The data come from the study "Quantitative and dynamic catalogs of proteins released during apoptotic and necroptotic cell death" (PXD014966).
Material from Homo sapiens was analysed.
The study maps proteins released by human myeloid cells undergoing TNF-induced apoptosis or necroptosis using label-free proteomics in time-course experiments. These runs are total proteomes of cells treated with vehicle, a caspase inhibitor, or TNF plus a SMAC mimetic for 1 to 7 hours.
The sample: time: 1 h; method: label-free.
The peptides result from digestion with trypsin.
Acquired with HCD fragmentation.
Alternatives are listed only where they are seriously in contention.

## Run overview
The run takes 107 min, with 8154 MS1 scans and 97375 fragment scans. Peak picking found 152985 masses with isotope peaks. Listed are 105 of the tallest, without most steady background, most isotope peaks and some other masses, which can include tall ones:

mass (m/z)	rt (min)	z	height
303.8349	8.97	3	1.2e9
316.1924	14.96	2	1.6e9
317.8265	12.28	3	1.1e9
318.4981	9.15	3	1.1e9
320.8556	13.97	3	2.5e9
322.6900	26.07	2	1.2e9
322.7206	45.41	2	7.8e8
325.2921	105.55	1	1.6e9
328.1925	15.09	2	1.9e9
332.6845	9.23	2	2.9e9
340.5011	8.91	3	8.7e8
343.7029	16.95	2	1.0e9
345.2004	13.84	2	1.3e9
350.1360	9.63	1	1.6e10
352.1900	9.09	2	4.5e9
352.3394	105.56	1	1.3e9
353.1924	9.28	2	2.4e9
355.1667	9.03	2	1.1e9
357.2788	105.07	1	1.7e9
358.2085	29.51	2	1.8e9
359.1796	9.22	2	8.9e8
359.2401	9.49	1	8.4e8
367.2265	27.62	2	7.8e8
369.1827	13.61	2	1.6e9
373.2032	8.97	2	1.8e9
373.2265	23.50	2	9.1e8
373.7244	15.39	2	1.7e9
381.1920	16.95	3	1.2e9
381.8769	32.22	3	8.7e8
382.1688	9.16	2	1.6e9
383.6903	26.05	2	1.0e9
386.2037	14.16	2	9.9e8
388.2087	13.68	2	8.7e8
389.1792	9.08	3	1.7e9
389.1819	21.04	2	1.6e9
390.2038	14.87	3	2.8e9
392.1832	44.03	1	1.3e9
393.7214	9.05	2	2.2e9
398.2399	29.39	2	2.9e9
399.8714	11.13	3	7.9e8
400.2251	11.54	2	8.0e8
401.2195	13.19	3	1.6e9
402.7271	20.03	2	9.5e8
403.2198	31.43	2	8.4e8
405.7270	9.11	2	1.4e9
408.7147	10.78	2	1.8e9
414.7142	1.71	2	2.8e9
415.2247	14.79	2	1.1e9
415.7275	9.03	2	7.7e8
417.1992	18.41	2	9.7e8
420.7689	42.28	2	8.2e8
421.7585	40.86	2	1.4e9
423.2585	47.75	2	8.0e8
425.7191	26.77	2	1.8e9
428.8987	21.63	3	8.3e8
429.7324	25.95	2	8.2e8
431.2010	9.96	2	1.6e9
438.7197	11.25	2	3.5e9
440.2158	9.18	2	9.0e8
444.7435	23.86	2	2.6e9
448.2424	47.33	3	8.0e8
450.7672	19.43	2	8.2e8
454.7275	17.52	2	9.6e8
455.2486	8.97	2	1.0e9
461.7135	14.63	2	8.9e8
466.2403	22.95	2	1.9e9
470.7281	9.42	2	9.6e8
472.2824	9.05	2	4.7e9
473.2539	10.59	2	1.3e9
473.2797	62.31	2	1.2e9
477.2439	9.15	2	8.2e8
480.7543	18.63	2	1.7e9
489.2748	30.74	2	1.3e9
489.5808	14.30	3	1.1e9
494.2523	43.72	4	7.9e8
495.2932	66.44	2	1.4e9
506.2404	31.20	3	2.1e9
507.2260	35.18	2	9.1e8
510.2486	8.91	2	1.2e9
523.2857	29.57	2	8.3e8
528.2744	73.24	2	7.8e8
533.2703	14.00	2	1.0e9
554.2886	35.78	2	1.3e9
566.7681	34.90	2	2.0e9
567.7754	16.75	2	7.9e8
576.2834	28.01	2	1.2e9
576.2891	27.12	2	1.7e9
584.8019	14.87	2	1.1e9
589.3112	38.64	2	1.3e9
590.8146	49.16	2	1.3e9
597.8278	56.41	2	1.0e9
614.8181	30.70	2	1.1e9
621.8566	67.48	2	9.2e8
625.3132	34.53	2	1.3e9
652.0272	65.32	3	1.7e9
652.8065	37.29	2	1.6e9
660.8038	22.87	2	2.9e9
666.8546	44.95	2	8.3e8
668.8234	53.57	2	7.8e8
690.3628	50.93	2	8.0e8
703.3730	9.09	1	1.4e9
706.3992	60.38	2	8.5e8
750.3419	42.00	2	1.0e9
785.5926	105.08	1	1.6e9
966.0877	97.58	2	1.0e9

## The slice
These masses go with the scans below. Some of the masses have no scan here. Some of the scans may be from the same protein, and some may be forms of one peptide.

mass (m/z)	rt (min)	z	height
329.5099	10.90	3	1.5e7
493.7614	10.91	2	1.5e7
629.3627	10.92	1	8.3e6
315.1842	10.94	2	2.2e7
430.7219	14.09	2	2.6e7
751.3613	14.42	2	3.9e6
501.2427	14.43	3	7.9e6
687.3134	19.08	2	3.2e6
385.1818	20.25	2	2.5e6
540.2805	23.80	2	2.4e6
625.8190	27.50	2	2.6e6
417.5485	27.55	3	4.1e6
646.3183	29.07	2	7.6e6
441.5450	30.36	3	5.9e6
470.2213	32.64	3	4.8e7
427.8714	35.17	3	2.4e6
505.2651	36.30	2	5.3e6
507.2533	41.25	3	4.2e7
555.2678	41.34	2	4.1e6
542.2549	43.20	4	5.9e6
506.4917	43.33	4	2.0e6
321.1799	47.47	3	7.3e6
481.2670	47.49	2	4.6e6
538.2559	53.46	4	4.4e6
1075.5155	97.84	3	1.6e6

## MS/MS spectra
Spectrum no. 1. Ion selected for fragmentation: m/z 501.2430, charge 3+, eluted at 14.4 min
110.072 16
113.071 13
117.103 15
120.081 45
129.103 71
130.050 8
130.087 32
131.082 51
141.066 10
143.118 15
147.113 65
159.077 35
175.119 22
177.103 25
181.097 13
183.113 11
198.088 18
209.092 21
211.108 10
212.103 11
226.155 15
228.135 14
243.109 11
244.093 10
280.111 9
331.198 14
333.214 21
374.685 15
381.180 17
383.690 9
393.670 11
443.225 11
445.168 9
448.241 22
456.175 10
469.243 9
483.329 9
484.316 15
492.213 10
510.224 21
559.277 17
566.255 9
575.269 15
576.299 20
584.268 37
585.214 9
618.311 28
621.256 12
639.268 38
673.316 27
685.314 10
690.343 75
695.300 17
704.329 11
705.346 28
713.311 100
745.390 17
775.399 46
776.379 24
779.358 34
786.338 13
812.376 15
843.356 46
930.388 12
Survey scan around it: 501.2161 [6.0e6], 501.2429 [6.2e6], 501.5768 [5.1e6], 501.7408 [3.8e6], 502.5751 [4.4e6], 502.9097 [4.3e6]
Labelled peaks:
y1-H2O 129.103
y1-NH3 130.087
y1 147.113
b2 226.155
y3 333.214
internal-NQDS 445.168
y4 448.241
internal-PNED 456.175
b4 469.243
y5-NH3 559.277
b5-H2O 566.255
y5 576.299
b5 584.268
internal-PNEDE 585.214
y6-NH3 673.316
a6 685.314
y6 690.343
b6-H2O 695.300
b6 713.311
b7 812.376
Candidates, best first:
* KPNEDEVNQDSVK [very strong]
Protein: Uncharacterized protein KIAA1143 (KIAA1143, Q96AT1)
Looks chimeric with: ASGFEESM[Oxidation]K/2 at m/z 501.22, with b2 159.077, y3 381.180, b5 492.213, y4 510.224, b6 621.256, y5 639.268, y6 786.338, y7 843.356, y8 930.388

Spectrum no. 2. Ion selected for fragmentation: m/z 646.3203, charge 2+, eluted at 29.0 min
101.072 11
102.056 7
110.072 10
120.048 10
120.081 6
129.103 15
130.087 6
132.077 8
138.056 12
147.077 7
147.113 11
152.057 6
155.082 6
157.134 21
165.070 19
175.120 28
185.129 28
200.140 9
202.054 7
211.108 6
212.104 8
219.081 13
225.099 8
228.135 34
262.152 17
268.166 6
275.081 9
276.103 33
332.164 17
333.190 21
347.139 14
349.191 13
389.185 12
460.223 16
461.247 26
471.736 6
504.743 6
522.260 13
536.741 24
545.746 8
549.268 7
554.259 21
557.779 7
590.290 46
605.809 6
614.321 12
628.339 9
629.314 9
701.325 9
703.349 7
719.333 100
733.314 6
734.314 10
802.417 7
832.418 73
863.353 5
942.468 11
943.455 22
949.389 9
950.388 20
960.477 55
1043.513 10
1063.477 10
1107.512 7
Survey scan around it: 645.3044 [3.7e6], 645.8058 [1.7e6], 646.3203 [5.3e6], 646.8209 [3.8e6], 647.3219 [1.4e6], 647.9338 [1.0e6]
Labelled peaks:
immonium Q 101.072
immonium E 102.056
a2 157.134
y1 175.120
b2 185.129
internal-AM[Oxidation] 219.081
y2 262.152
b3-CH4SO 268.166
internal-M[Oxidation]Q 276.103
b3 332.164
y3 333.190
internal-AM[Oxidation]Q 347.139
internal-M[Oxidation]QL 389.185
b4 460.223
y4 461.247
y8-H2O++ 471.736
y9-CH4SO++ 522.260
y9-NH3++ 545.746
y9++ 554.259
y5 590.290
parent-CH4SO++ 614.321
y6-H2O 701.325
y6 719.333
y7 832.418
y8-H2O 942.468
y8-NH3 943.455
y8 960.477
y9-CH4SO 1043.513
y9 1107.512
Candidates, best first:
* LAM[Oxidation]QLEEQASR [very strong]
Protein: Kinesin-like protein KIF2C (KIF2C, Q99661)

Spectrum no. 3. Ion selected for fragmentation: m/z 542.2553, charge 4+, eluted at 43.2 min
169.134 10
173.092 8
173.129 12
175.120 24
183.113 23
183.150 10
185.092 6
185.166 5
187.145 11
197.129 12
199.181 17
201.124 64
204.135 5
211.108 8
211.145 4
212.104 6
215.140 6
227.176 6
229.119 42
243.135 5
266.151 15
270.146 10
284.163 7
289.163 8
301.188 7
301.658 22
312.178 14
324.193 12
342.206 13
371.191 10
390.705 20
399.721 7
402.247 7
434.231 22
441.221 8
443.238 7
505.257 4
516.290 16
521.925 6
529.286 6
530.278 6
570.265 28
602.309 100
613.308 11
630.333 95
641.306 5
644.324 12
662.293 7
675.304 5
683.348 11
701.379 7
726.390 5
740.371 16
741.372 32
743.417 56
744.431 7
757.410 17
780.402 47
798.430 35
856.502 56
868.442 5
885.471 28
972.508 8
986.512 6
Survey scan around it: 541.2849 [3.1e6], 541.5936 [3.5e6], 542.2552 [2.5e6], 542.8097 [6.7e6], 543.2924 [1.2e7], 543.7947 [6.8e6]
Labelled peaks:
b2 173.092
y1 175.120
y2 312.178
y6++ 390.705
y3 441.221
y4 570.265
y5 683.348
y6 780.402
Candidates, best first:
* ATLEC[Carbamidomethyl]HPLTM[Oxidation]TDPIEEHR [strong]
Protein: Kinesin-like protein KIF2C (KIF2C, Q99661)

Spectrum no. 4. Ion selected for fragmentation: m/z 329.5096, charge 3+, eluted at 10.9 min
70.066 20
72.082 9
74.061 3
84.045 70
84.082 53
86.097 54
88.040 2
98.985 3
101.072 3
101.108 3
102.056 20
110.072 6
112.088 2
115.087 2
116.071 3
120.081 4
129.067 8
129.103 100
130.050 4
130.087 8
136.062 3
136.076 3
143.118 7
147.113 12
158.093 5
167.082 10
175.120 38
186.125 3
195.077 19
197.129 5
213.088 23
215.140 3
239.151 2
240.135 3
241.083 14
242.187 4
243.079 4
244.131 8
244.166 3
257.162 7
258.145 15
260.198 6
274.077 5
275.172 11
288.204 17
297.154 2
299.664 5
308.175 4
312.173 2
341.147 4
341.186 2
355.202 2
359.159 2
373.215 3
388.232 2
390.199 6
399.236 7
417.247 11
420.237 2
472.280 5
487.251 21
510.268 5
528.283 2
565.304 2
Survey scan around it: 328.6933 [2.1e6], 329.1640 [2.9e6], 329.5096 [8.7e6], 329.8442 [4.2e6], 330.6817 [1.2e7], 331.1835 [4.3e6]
Labelled peaks:
immonium P 70.066
y1++ 74.061
immonium E-H2O 84.045
immonium K-NH3 84.082
immonium L/I 86.097
immonium D 88.040
immonium Q 101.072
immonium K 101.108
a1 102.056
y1-H2O 129.103
y1-NH3 130.087
y1 147.113
b2-H2O 241.083
y4++ 244.131
y2-H2O 257.162
y2-NH3 258.145
y2 275.172
y5-NH3++ 299.664
y5++ 308.175
internal-PDQ 341.147
internal-KPD 341.186
y3 390.199
y7-H2O++ 420.237
y4 487.251
Candidates, best first:
* EELKPDQK [very strong]
Protein: Signal recognition particle subunit SRP68 (SRP68, Q9UHB9)

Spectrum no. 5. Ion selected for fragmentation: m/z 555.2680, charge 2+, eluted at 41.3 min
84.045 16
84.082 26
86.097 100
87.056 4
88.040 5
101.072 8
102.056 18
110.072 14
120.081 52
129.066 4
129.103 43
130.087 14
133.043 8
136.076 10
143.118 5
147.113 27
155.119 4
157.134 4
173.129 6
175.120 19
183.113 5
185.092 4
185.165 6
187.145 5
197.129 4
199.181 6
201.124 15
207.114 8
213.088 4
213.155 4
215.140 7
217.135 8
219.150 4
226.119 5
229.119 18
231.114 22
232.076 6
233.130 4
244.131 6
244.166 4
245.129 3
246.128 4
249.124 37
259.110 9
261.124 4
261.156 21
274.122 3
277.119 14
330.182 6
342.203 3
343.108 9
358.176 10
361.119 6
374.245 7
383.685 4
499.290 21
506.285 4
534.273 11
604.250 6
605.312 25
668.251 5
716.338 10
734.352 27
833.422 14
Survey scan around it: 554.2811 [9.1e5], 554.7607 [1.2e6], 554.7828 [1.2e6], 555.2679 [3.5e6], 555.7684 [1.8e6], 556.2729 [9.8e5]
Labelled peaks:
immonium E-H2O 84.045
immonium K-NH3 84.082
immonium L/I 86.097
immonium N 87.056
a1 102.056
immonium F 120.081
y1-H2O 129.103
y1-NH3 130.087
immonium C(cam) 133.043
y1 147.113
internal-VE-CO 201.124
internal-VE 229.119
internal-AC[Carbamidomethyl] 232.076
y2-NH3 244.131
internal-C[Carbamidomethyl]L-CO 246.128
a2 249.124
b2-H2O 259.110
y2 261.156
internal-C[Carbamidomethyl]L 274.122
b2 277.119
internal-EAC[Carbamidomethyl]-H2O 343.108
b3-H2O 358.176
internal-EAC[Carbamidomethyl] 361.119
y3 374.245
y4 534.273
y5 605.312
y6-H2O 716.338
y6 734.352
y7 833.422
Candidates, best first:
* EFVEAC[Carbamidomethyl]LNK [very strong]
Protein: Serine/threonine-protein kinase 24 (STK24, Q9Y6E0) (or a close relative)

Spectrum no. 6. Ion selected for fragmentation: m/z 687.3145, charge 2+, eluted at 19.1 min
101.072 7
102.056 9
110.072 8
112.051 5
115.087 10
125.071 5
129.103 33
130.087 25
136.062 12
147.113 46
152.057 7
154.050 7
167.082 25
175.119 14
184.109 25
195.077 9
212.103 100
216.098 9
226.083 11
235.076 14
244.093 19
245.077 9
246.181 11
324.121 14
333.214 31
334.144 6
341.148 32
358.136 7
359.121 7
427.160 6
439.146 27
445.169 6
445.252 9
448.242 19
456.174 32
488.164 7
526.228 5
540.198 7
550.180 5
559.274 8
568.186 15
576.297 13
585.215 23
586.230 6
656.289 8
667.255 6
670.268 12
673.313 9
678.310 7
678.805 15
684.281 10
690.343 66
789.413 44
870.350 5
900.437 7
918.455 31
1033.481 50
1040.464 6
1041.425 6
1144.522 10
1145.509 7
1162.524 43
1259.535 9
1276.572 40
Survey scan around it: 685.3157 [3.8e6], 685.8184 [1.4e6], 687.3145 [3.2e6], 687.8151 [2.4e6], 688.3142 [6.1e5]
Against scan 1, the neutral mass is about 128.09 Da lighter. Shared peaks include that scan's y1, y3, y4, y5 and y6. Moved by the same mass: that scan's b4 to 341.148 (b3 here), b5 to 456.174 (b4 here), b6 to 585.215 (b5 here), b7 to 684.281 (b6 here).
Labelled peaks:
immonium Q 101.072
immonium E 102.056
y1-H2O 129.103
y1-NH3 130.087
y1 147.113
a2 184.109
b2-NH3 195.077
b2 212.103
internal-NE-CO 216.098
internal-NE-H2O 226.083
internal-NE 244.093
internal-ED 245.077
y2 246.181
b3-NH3 324.121
y3 333.214
b3 341.148
internal-NQD 358.136
internal-NED 359.121
b4-NH3 439.146
internal-NQDS 445.169
y4 448.242
b4 456.174
internal-NEDE 488.164
y5-NH3 559.274
b5-NH3 568.186
y5 576.297
b5 585.215
a6 656.289
b6-NH3 667.255
y6-NH3 673.313
parent-H2O++ 678.310
parent-NH3++ 678.805
b6 684.281
y6 690.343
y7 789.413
y8-H2O 900.437
y8 918.455
y9 1033.481
y10-H2O 1144.522
y10-NH3 1145.509
y10 1162.524
y11-NH3 1259.535
y11 1276.572
Candidates, best first:
* PNEDEVNQDSVK [very strong]
Protein: Uncharacterized protein KIAA1143 (KIAA1143, Q96AT1)

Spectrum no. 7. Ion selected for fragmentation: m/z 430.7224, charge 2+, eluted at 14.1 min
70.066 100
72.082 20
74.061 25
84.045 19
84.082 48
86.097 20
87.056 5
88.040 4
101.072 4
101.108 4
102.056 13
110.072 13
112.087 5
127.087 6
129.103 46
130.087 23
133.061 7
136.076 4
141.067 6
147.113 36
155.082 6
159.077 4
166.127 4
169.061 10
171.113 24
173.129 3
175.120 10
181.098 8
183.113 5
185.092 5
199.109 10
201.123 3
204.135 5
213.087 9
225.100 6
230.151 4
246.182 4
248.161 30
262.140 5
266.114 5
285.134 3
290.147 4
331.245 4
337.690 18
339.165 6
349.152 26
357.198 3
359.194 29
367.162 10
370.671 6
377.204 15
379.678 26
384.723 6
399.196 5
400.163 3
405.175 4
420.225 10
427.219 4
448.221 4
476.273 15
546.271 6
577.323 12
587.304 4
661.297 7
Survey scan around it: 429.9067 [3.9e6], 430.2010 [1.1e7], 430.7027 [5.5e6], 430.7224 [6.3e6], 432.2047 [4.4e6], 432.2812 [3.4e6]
Labelled peaks:
immonium P 70.066
immonium V 72.082
immonium T 74.061
immonium E-H2O 84.045
immonium K-NH3 84.082
immonium K 101.108
a1 102.056
internal-GP-CO 127.087
y1-H2O 129.103
y1-NH3 130.087
y1 147.113
internal-GP 155.082
a2 159.077
b2-H2O 169.061
internal-PT-CO 171.113
internal-TV-CO 173.129
internal-PT-H2O 181.098
internal-TV-H2O 183.113
internal-PT 199.109
internal-TV 201.123
y2-H2O 230.151
y2 248.161
b3-H2O 266.114
y6++ 337.690
y7-H2O++ 357.198
y3-H2O 359.194
b4-H2O 367.162
y3 377.204
internal-PTVE 427.219
y4 476.273
y5 577.323
Candidates, best first:
* EGPTVETK [very strong]
Protein: Uncharacterized protein KIAA1143 (KIAA1143, Q96AT1)

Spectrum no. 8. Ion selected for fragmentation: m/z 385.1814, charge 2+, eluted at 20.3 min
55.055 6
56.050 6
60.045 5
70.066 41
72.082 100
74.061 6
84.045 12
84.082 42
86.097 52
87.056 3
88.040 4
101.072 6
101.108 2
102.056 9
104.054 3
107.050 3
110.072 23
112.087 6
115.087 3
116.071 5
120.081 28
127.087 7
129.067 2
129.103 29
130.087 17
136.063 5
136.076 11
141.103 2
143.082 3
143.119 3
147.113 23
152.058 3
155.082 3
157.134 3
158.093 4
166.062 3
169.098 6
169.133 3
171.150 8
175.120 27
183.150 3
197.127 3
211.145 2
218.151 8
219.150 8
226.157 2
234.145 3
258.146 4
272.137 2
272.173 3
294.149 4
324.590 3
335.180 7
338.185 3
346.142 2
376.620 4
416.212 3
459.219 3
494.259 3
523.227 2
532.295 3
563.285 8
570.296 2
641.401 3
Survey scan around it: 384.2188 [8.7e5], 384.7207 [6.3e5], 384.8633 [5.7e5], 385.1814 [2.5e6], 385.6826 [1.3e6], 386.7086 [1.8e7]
Labelled peaks: no assignments
Candidates, best first: unidentified

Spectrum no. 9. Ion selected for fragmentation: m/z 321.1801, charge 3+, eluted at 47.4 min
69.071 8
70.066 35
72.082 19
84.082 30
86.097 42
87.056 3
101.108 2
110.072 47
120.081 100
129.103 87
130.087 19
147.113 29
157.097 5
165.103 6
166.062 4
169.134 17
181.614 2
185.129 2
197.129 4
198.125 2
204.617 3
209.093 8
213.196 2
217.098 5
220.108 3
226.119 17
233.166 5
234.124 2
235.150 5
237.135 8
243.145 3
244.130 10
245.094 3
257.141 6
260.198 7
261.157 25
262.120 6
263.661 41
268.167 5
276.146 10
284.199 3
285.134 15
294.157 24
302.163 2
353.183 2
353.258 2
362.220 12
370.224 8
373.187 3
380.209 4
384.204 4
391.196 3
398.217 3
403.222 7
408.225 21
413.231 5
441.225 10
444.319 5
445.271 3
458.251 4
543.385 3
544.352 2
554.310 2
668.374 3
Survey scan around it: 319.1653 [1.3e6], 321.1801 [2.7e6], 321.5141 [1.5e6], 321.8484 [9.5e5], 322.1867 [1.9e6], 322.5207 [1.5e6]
Labelled peaks:
immonium V 72.082
immonium K-NH3 84.082
immonium L/I 86.097
immonium N 87.056
immonium K 101.108
immonium H 110.072
immonium F 120.081
a2 129.103
y1-NH3 130.087
y1 147.113
b2 157.097
y3++ 204.617
internal-FN-CO 234.124
internal-VH 237.135
y2-H2O 243.145
y2-NH3 244.130
internal-HF-CO 257.141
y2 261.157
internal-FN 262.120
b3-H2O 276.146
internal-HF 285.134
b3 294.157
internal-VHF 384.204
y3-NH3 391.196
internal-HFI 398.217
y6++ 403.222
y3 408.225
a4 413.231
b4 441.225
b5 554.310
y5 668.374
Candidates, best first:
* GVHFIFNK [very strong]
Protein: NADPH oxidase 2 (CYBB, P04839)

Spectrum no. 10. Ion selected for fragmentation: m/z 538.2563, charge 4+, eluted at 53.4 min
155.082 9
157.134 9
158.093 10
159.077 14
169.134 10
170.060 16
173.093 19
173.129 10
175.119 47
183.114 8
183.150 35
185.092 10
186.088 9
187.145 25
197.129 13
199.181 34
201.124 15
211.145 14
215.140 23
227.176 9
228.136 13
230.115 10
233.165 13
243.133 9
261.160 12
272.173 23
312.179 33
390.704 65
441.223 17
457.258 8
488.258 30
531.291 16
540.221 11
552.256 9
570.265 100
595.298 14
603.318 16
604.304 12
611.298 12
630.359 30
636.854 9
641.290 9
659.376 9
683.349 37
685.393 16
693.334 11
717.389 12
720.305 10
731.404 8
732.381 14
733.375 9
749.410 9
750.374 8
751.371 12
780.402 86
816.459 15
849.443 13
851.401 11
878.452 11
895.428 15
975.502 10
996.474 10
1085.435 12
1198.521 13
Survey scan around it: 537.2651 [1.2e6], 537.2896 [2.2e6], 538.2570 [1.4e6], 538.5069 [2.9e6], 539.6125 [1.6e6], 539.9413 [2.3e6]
Against scan 3, the neutral mass is about 16.00 Da lighter. Recurring here: that scan's b2, y1, y2, y3, y4, y5, y6 and y6++.
Labelled peaks:
b2-H2O 155.082
y1-NH3 158.093
b2 173.093
y1 175.119
y2 312.179
y6++ 390.704
y3 441.223
internal-LEC[Carbamidomethyl]H 540.221
y4-H2O 552.256
y4 570.265
y5 683.349
y6 780.402
y7 895.428
y8 996.474
Candidates, best first:
* ATLEC[Carbamidomethyl]HPLTMTDPIEEHR [very strong]
Protein: Kinesin-like protein KIF2C (KIF2C, Q99661)

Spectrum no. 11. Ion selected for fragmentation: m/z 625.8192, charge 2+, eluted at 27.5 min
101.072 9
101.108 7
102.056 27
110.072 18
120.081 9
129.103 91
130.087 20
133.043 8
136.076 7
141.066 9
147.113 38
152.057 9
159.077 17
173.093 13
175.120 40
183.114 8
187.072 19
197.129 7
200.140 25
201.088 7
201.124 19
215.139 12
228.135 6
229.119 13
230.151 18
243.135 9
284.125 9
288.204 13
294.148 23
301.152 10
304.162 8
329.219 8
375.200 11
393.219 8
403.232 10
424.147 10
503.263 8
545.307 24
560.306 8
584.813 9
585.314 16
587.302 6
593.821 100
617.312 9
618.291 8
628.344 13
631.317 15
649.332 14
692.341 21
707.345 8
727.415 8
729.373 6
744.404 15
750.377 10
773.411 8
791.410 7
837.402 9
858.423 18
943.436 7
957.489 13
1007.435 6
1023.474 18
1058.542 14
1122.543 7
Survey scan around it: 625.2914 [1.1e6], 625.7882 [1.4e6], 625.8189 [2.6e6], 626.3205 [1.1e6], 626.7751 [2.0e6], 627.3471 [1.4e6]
Labelled peaks:
a1 101.108
immonium E 102.056
y1-H2O 129.103
y1-NH3 130.087
y1 147.113
y2-CH4SO 230.151
b3-NH3 284.125
y2 294.148
b3 301.152
y3-CH4SO 329.219
y3 393.219
y5-CH4SO 587.302
parent-CH4SO++ 593.821
parent-NH3++ 617.312
b7 729.373
y6 750.377
y7-CH4SO 773.411
y7 837.402
b8 858.423
b9 957.489
y10-CH4SO 1058.542
y10 1122.543
Candidates, best first:
* KGDLSVEEVM[Oxidation]K [very strong]
Protein: Uncharacterized protein KIAA1143 (KIAA1143, Q96AT1)
Looks chimeric with: AEC[Carbamidomethyl]M[Oxidation]LQQAER/2 at m/z 626.28, with y1 175.120, b2 201.088, y2 304.162, y3 375.200, y4 503.263, y5 631.317, y6 744.404

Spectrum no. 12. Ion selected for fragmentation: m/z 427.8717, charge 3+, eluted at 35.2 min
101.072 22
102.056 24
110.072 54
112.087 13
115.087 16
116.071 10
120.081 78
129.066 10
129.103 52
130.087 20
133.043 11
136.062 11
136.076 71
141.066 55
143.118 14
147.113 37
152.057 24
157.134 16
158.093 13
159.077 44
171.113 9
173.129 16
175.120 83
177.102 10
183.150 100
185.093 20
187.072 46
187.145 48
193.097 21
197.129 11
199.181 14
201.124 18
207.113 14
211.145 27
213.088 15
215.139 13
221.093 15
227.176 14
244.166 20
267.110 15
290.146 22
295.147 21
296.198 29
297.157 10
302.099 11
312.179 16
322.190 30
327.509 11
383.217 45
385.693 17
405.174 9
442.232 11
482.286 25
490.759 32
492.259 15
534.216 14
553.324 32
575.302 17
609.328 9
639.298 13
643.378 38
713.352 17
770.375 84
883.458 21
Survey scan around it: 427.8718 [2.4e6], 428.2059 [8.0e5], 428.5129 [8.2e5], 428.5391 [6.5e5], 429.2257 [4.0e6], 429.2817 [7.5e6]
Labelled peaks:
immonium H 110.072
immonium R-NH3 112.087
immonium C(cam) 133.043
y1-NH3 158.093
a2 159.077
y1 175.120
b2 187.072
b3 302.099
y2 312.179
y9+++ 327.509
y3 383.217
y7++ 385.693
y8++ 442.232
y4 482.286
y9++ 490.759
y5 553.324
y6 713.352
y7 770.375
y8 883.458
Candidates, best first:
* ADDPLGC[Carbamidomethyl]AVAHR [very strong]
Protein: Tonsoku-like protein (TONSL, Q96HA7)

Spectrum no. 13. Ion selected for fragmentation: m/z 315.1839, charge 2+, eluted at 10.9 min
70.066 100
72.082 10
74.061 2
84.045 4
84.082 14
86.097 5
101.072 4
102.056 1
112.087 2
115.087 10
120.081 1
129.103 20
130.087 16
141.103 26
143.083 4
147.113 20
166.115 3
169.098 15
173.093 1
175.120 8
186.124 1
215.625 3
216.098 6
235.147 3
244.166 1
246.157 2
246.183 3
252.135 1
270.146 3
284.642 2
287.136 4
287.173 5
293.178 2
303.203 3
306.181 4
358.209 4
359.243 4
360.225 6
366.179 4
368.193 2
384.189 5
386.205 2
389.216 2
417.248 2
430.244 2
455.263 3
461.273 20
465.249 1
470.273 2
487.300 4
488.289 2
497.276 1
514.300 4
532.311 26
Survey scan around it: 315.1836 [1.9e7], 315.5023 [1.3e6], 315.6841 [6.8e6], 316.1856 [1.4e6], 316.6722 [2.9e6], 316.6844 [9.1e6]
Labelled peaks:
immonium P 70.066
immonium V 72.082
immonium T 74.061
immonium K-NH3 84.082
y1-H2O 129.103
y1-NH3 130.087
a2 141.103
y1 147.113
b2 169.098
internal-AT 173.093
internal-TGG 216.098
y2 246.183
b3-H2O 252.135
b3 270.146
internal-ATGG 287.136
y3 303.203
parent-H2O++ 306.181
y4 360.225
b5-H2O 366.179
b5 384.189
y5 461.273
b6-H2O 465.249
y6-H2O 514.300
y6 532.311
Candidates, best first:
* PATGGVK [very strong]
Protein: Histone H3.1 (H3C1, P68431) (or a close relative)

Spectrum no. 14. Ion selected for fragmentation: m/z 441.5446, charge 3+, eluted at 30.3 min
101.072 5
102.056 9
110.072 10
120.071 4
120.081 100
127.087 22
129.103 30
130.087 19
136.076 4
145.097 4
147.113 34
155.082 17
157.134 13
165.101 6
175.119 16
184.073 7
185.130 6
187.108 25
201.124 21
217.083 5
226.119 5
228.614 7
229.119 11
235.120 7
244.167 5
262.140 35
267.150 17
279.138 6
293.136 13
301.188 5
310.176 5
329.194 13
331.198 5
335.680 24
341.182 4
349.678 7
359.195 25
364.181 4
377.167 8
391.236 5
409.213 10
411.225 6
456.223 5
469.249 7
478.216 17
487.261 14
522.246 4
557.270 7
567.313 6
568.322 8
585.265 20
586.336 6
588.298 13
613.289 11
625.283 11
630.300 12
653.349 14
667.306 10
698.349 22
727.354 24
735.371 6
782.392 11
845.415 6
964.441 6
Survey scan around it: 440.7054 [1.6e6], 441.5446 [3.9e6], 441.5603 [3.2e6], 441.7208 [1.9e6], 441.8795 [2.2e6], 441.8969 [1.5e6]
Labelled peaks:
immonium E 102.056
immonium F 120.081
y1-H2O 129.103
y1-NH3 130.087
y1 147.113
b4++ 228.614
y2 262.140
b5++ 293.136
b6++ 349.678
y3 377.167
b4 456.223
y4 478.216
b9-H2O++ 522.246
a5 557.270
b5 585.265
y10++ 613.289
y5 625.283
b6 698.349
b7 845.415
Candidates, best first:
* PSRDELFTDDK [very strong]
Protein: Carnitine O-palmitoyltransferase 2, mitochondrial (CPT2, P23786)

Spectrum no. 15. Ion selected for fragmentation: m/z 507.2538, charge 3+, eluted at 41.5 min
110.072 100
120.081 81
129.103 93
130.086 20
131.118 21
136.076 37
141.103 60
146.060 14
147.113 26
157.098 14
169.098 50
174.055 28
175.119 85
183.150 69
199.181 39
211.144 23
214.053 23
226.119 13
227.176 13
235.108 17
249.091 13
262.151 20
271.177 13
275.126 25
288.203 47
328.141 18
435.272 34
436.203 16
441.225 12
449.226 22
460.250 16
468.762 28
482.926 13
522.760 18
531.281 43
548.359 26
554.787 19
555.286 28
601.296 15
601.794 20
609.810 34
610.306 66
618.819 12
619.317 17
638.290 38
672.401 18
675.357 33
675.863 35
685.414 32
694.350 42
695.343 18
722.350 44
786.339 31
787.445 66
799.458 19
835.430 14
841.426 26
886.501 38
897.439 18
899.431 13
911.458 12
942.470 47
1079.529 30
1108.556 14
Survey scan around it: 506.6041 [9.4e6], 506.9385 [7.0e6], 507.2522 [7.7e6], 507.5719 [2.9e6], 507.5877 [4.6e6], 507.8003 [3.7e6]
Labelled peaks: no assignments
Candidates, best first: unassigned

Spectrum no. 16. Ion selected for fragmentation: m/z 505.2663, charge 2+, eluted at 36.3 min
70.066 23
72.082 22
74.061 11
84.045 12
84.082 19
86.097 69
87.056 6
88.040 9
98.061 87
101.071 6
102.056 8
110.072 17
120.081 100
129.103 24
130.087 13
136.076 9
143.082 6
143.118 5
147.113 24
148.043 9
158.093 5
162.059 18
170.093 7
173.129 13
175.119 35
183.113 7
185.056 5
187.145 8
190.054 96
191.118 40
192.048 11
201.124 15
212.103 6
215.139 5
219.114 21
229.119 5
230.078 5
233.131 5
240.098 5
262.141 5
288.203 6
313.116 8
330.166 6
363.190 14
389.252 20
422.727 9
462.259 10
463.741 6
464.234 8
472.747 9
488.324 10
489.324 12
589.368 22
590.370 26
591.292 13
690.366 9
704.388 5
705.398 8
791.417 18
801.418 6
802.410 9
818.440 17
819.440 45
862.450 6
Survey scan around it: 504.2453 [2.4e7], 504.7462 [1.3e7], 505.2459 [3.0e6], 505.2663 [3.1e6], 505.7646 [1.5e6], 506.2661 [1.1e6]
Labelled peaks:
immonium V 72.082
immonium T 74.061
immonium E-H2O 84.045
immonium K-NH3 84.082
immonium D 88.040
immonium E 102.056
immonium F 120.081
y1-H2O 129.103
y1-NH3 130.087
y1 147.113
a2 191.118
b2 219.114
y2 262.141
internal-TVE 330.166
y3 363.190
y8-H2O++ 422.727
y4 462.259
y5 591.292
y6 690.366
y7 791.417
y8 862.450
Candidates, best first:
* FATVEVTDK [very strong]
Protein: Heme-binding protein 1 (HEBP1, Q9NRV9)

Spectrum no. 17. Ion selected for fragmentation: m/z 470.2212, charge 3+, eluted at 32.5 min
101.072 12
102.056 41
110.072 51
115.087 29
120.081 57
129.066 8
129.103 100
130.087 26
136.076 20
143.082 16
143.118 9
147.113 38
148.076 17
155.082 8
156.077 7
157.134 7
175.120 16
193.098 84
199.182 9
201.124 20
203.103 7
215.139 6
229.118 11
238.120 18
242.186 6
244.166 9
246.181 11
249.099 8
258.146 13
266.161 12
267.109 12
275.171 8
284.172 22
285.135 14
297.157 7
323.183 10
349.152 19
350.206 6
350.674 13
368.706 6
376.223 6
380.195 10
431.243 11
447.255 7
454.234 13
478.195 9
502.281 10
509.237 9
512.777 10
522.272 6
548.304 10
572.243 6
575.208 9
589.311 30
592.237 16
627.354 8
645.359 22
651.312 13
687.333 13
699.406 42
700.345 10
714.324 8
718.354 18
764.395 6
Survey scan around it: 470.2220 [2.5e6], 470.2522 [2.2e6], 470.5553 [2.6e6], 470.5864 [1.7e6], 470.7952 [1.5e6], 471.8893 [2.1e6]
Labelled peaks:
immonium Q 101.072
immonium E 102.056
immonium H 110.072
immonium F 120.081
y1-H2O 129.103
y1-NH3 130.087
immonium Y 136.076
y1 147.113
a1 193.098
internal-VE-CO 201.124
internal-VE 229.118
y2-H2O 266.161
y2 284.172
internal-FH 285.135
b2 349.152
y6-H2O++ 350.674
y3 431.243
b3 478.195
y4 502.281
b5-NH3 575.208
y5 589.311
b5 592.237
y6-H2O 700.345
y6 718.354
Candidates, best first:
* [Carbamidomethyl]-YQEGGVESAFHK [moderate]
Protein: Macrophage-capping protein (CAPG, P40121), if the peptide is right

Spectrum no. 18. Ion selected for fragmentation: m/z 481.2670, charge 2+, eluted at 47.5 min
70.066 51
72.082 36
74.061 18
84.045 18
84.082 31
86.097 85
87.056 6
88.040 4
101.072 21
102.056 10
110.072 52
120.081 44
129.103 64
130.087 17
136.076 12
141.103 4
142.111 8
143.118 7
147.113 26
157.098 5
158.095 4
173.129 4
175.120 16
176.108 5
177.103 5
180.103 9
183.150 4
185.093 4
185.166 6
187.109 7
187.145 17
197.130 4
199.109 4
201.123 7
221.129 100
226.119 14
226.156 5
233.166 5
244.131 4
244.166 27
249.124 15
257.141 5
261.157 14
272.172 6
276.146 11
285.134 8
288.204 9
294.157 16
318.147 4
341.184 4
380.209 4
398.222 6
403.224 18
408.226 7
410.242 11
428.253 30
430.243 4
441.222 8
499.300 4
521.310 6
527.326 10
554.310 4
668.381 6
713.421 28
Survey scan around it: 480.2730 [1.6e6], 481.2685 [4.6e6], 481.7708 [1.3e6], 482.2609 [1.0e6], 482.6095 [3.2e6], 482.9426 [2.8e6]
The same neutral mass as scan 9, in a different charge state and at about the same time. Shared peaks include that scan's b3, b4, b5, y1, y2, y3, y5 and y6++.
Labelled peaks:
immonium V 72.082
immonium K-NH3 84.082
immonium L/I 86.097
immonium N 87.056
immonium H 110.072
immonium F 120.081
a2 129.103
y1-NH3 130.087
y1 147.113
b2 157.098
y2-NH3 244.131
internal-HF-CO 257.141
y2 261.157
b3-H2O 276.146
internal-HF 285.134
b3 294.157
internal-HFI 398.222
y6++ 403.224
y3 408.226
b4 441.222
y4 521.310
b5 554.310
y5 668.381
Candidates, best first:
* GVHFIFNK [very strong]
Protein: NADPH oxidase 2 (CYBB, P04839)

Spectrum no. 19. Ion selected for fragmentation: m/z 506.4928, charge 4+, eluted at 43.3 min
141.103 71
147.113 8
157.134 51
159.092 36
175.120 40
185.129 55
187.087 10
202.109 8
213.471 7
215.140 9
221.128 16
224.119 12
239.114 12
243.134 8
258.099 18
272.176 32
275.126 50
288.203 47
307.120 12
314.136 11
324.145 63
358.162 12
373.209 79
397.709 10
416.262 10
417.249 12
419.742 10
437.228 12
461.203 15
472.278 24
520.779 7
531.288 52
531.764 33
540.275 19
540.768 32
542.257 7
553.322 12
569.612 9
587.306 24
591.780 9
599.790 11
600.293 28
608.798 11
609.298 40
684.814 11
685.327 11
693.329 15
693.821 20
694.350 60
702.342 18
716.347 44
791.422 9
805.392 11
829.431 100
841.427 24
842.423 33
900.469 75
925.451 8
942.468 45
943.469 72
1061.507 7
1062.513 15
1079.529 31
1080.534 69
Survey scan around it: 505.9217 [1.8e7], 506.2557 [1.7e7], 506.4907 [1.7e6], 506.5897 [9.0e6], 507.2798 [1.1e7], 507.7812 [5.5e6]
Labelled peaks:
y1 175.120
y3 416.262
y4 553.322
y15+++ 569.612
y6 791.422
y14++ 805.392
Candidates, best first:
* GVC[Carbamidomethyl]PPASADETFTHHLQR [strong]
Protein: Programmed cell death protein 7 (PDCD7, Q8N8D1)
Looks chimeric with: IALEDVPEK/2 at m/z 507.28, with y1 147.113, b2 185.129, y3 373.209, y4 472.278, y5 587.306, y6 716.347, y7 829.431, y8 900.469

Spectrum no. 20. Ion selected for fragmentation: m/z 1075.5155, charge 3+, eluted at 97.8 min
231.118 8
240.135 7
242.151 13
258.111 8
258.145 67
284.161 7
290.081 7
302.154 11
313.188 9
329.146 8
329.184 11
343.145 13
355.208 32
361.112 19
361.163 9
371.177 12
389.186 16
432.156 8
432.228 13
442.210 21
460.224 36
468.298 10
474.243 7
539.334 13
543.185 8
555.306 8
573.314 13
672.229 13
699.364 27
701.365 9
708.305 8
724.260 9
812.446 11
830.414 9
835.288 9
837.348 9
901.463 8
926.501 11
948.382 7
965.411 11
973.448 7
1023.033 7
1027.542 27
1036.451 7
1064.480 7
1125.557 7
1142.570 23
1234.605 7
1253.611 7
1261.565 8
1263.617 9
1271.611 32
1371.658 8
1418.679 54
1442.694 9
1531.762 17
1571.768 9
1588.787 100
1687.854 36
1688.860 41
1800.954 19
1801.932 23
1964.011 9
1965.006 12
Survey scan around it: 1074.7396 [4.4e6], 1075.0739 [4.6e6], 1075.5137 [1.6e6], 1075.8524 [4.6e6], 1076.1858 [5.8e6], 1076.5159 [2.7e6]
Labelled peaks:
internal-VM 231.118
b3-H2O 240.135
internal-LQ 242.151
internal-QE 258.111
b3 258.145
internal-C[Carbamidomethyl]E 290.081
internal-AVM 302.154
internal-ALQ 313.188
internal-QEA 329.146
internal-TNL 329.184
y3 355.208
b4-H2O 371.177
b4 389.186
internal-AC[Carbamidomethyl]EA 432.156
a5 432.228
b5-H2O 442.210
b5 460.224
y4 468.298
y5 539.334
b6-H2O 555.306
b6 573.314
y6 699.364
b7 701.365
y7 812.446
b8 830.414
b9 901.463
y8 926.501
y9 1027.542
y10-NH3 1125.557
y10 1142.570
y11-H2O 1253.611
b12 1261.565
y11 1271.611
y12 1418.679
y13 1531.762
y14-NH3 1571.768
y14 1588.787
y15 1687.854
y15 13C 1688.860
y16 1800.954
y17 1964.011
y17 13C 1965.006
Candidates, best first:
* SAVMALQEAC[Carbamidomethyl]EAYLVGLFEDTNLC[Carbamidomethyl]AIHAK [very strong]
Protein: Histone H3.1 (H3C1, P68431)

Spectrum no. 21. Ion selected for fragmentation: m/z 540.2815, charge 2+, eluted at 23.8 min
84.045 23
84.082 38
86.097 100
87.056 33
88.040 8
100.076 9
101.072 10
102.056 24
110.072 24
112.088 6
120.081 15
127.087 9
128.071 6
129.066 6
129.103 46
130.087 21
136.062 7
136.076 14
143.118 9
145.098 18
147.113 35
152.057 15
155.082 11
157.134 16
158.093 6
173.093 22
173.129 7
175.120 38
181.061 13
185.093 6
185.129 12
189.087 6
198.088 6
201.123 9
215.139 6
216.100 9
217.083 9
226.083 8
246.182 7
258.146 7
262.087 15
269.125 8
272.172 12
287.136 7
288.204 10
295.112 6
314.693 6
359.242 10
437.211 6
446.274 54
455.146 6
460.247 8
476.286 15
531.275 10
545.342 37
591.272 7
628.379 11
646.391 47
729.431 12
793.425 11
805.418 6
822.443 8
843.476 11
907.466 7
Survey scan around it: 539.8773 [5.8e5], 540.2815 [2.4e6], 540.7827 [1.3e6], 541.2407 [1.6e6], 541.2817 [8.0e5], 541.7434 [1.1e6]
Labelled peaks:
immonium L/I 86.097
immonium N 87.056
immonium R-NH3 112.088
a2 145.098
b2-H2O 155.082
internal-AI-CO 157.134
y1-NH3 158.093
b2 173.093
internal-TV-CO 173.129
y1 175.120
internal-AI 185.129
internal-TN-H2O 198.088
internal-TV 201.123
internal-TN 216.100
internal-VSA 258.146
internal-NM[Oxidation] 262.087
b3-H2O 269.125
b3 287.136
y2 288.204
y6-H2O++ 314.693
y3 359.242
y4 446.274
parent-H2O++ 531.275
y5 545.342
y6-H2O 628.379
y6 646.391
y7-CH4SO 729.431
y7 793.425
y8-CH4SO 843.476
y8 907.466
Candidates, best first:
* ATNM[Oxidation]TVSAIR [very strong]
Protein: Carnitine O-palmitoyltransferase 2, mitochondrial (CPT2, P23786)

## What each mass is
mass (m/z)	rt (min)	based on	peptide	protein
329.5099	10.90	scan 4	EELKPDQK	SRP68
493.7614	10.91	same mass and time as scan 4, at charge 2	EELKPDQK	SRP68
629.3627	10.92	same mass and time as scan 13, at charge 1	PATGGVK	H3C1 (or a close relative)
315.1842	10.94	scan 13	PATGGVK	H3C1 (or a close relative)
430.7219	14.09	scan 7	EGPTVETK	KIAA1143
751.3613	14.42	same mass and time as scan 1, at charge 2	KPNEDEVNQDSVK	KIAA1143
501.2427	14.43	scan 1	KPNEDEVNQDSVK	KIAA1143
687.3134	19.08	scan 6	PNEDEVNQDSVK	KIAA1143
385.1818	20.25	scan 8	no label	-
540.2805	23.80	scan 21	ATNM[Oxidation]TVSAIR	CPT2
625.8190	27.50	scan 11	KGDLSVEEVM[Oxidation]K	KIAA1143
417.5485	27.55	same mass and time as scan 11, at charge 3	KGDLSVEEVM[Oxidation]K	KIAA1143
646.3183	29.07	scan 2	LAM[Oxidation]QLEEQASR	KIF2C
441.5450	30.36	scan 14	PSRDELFTDDK	CPT2
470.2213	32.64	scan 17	[Carbamidomethyl]-YQEGGVESAFHK (uncertain)	CAPG, if the peptide is right
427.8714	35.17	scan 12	ADDPLGC[Carbamidomethyl]AVAHR	TONSL
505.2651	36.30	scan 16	FATVEVTDK	HEBP1
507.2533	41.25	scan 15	no label	-
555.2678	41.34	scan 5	EFVEAC[Carbamidomethyl]LNK	STK24 (or a close relative)
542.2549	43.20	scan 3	ATLEC[Carbamidomethyl]HPLTM[Oxidation]TDPIEEHR	KIF2C
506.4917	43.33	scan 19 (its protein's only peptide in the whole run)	GVC[Carbamidomethyl]PPASADETFTHHLQR	PDCD7 (rests on one peptide)
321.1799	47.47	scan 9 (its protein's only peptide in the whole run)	GVHFIFNK	CYBB (rests on one peptide)
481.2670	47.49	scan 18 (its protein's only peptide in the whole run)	GVHFIFNK	CYBB (rests on one peptide)
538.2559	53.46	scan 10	ATLEC[Carbamidomethyl]HPLTMTDPIEEHR	KIF2C
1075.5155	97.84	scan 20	SAVMALQEAC[Carbamidomethyl]EAYLVGLFEDTNLC[Carbamidomethyl]AIHAK	H3C1

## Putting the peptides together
- Scans 1, 6, 7 and 11: 4 peptides of Uncharacterized protein KIAA1143 (KIAA1143, Q96AT1). These scans cover residues 29-36, 64-74 and 120-132 of its 154 residues.
- Scans 2, 3 and 10: 2 peptides of Kinesin-like protein KIF2C (KIF2C, Q99661). These scans cover residues 241-258 and 706-716 of its 725 residues.
- Scans 13 and 20: 2 peptides of Histone H3.1 (H3C1, P68431). These scans cover residues 31-37 and 88-116 of its 136 residues. 1 of the peptides could also come from a close relative.
- Scans 14 and 21: 2 peptides of Carnitine O-palmitoyltransferase 2, mitochondrial (CPT2, P23786). These scans cover residues 152-161 and 229-239 of its 658 residues.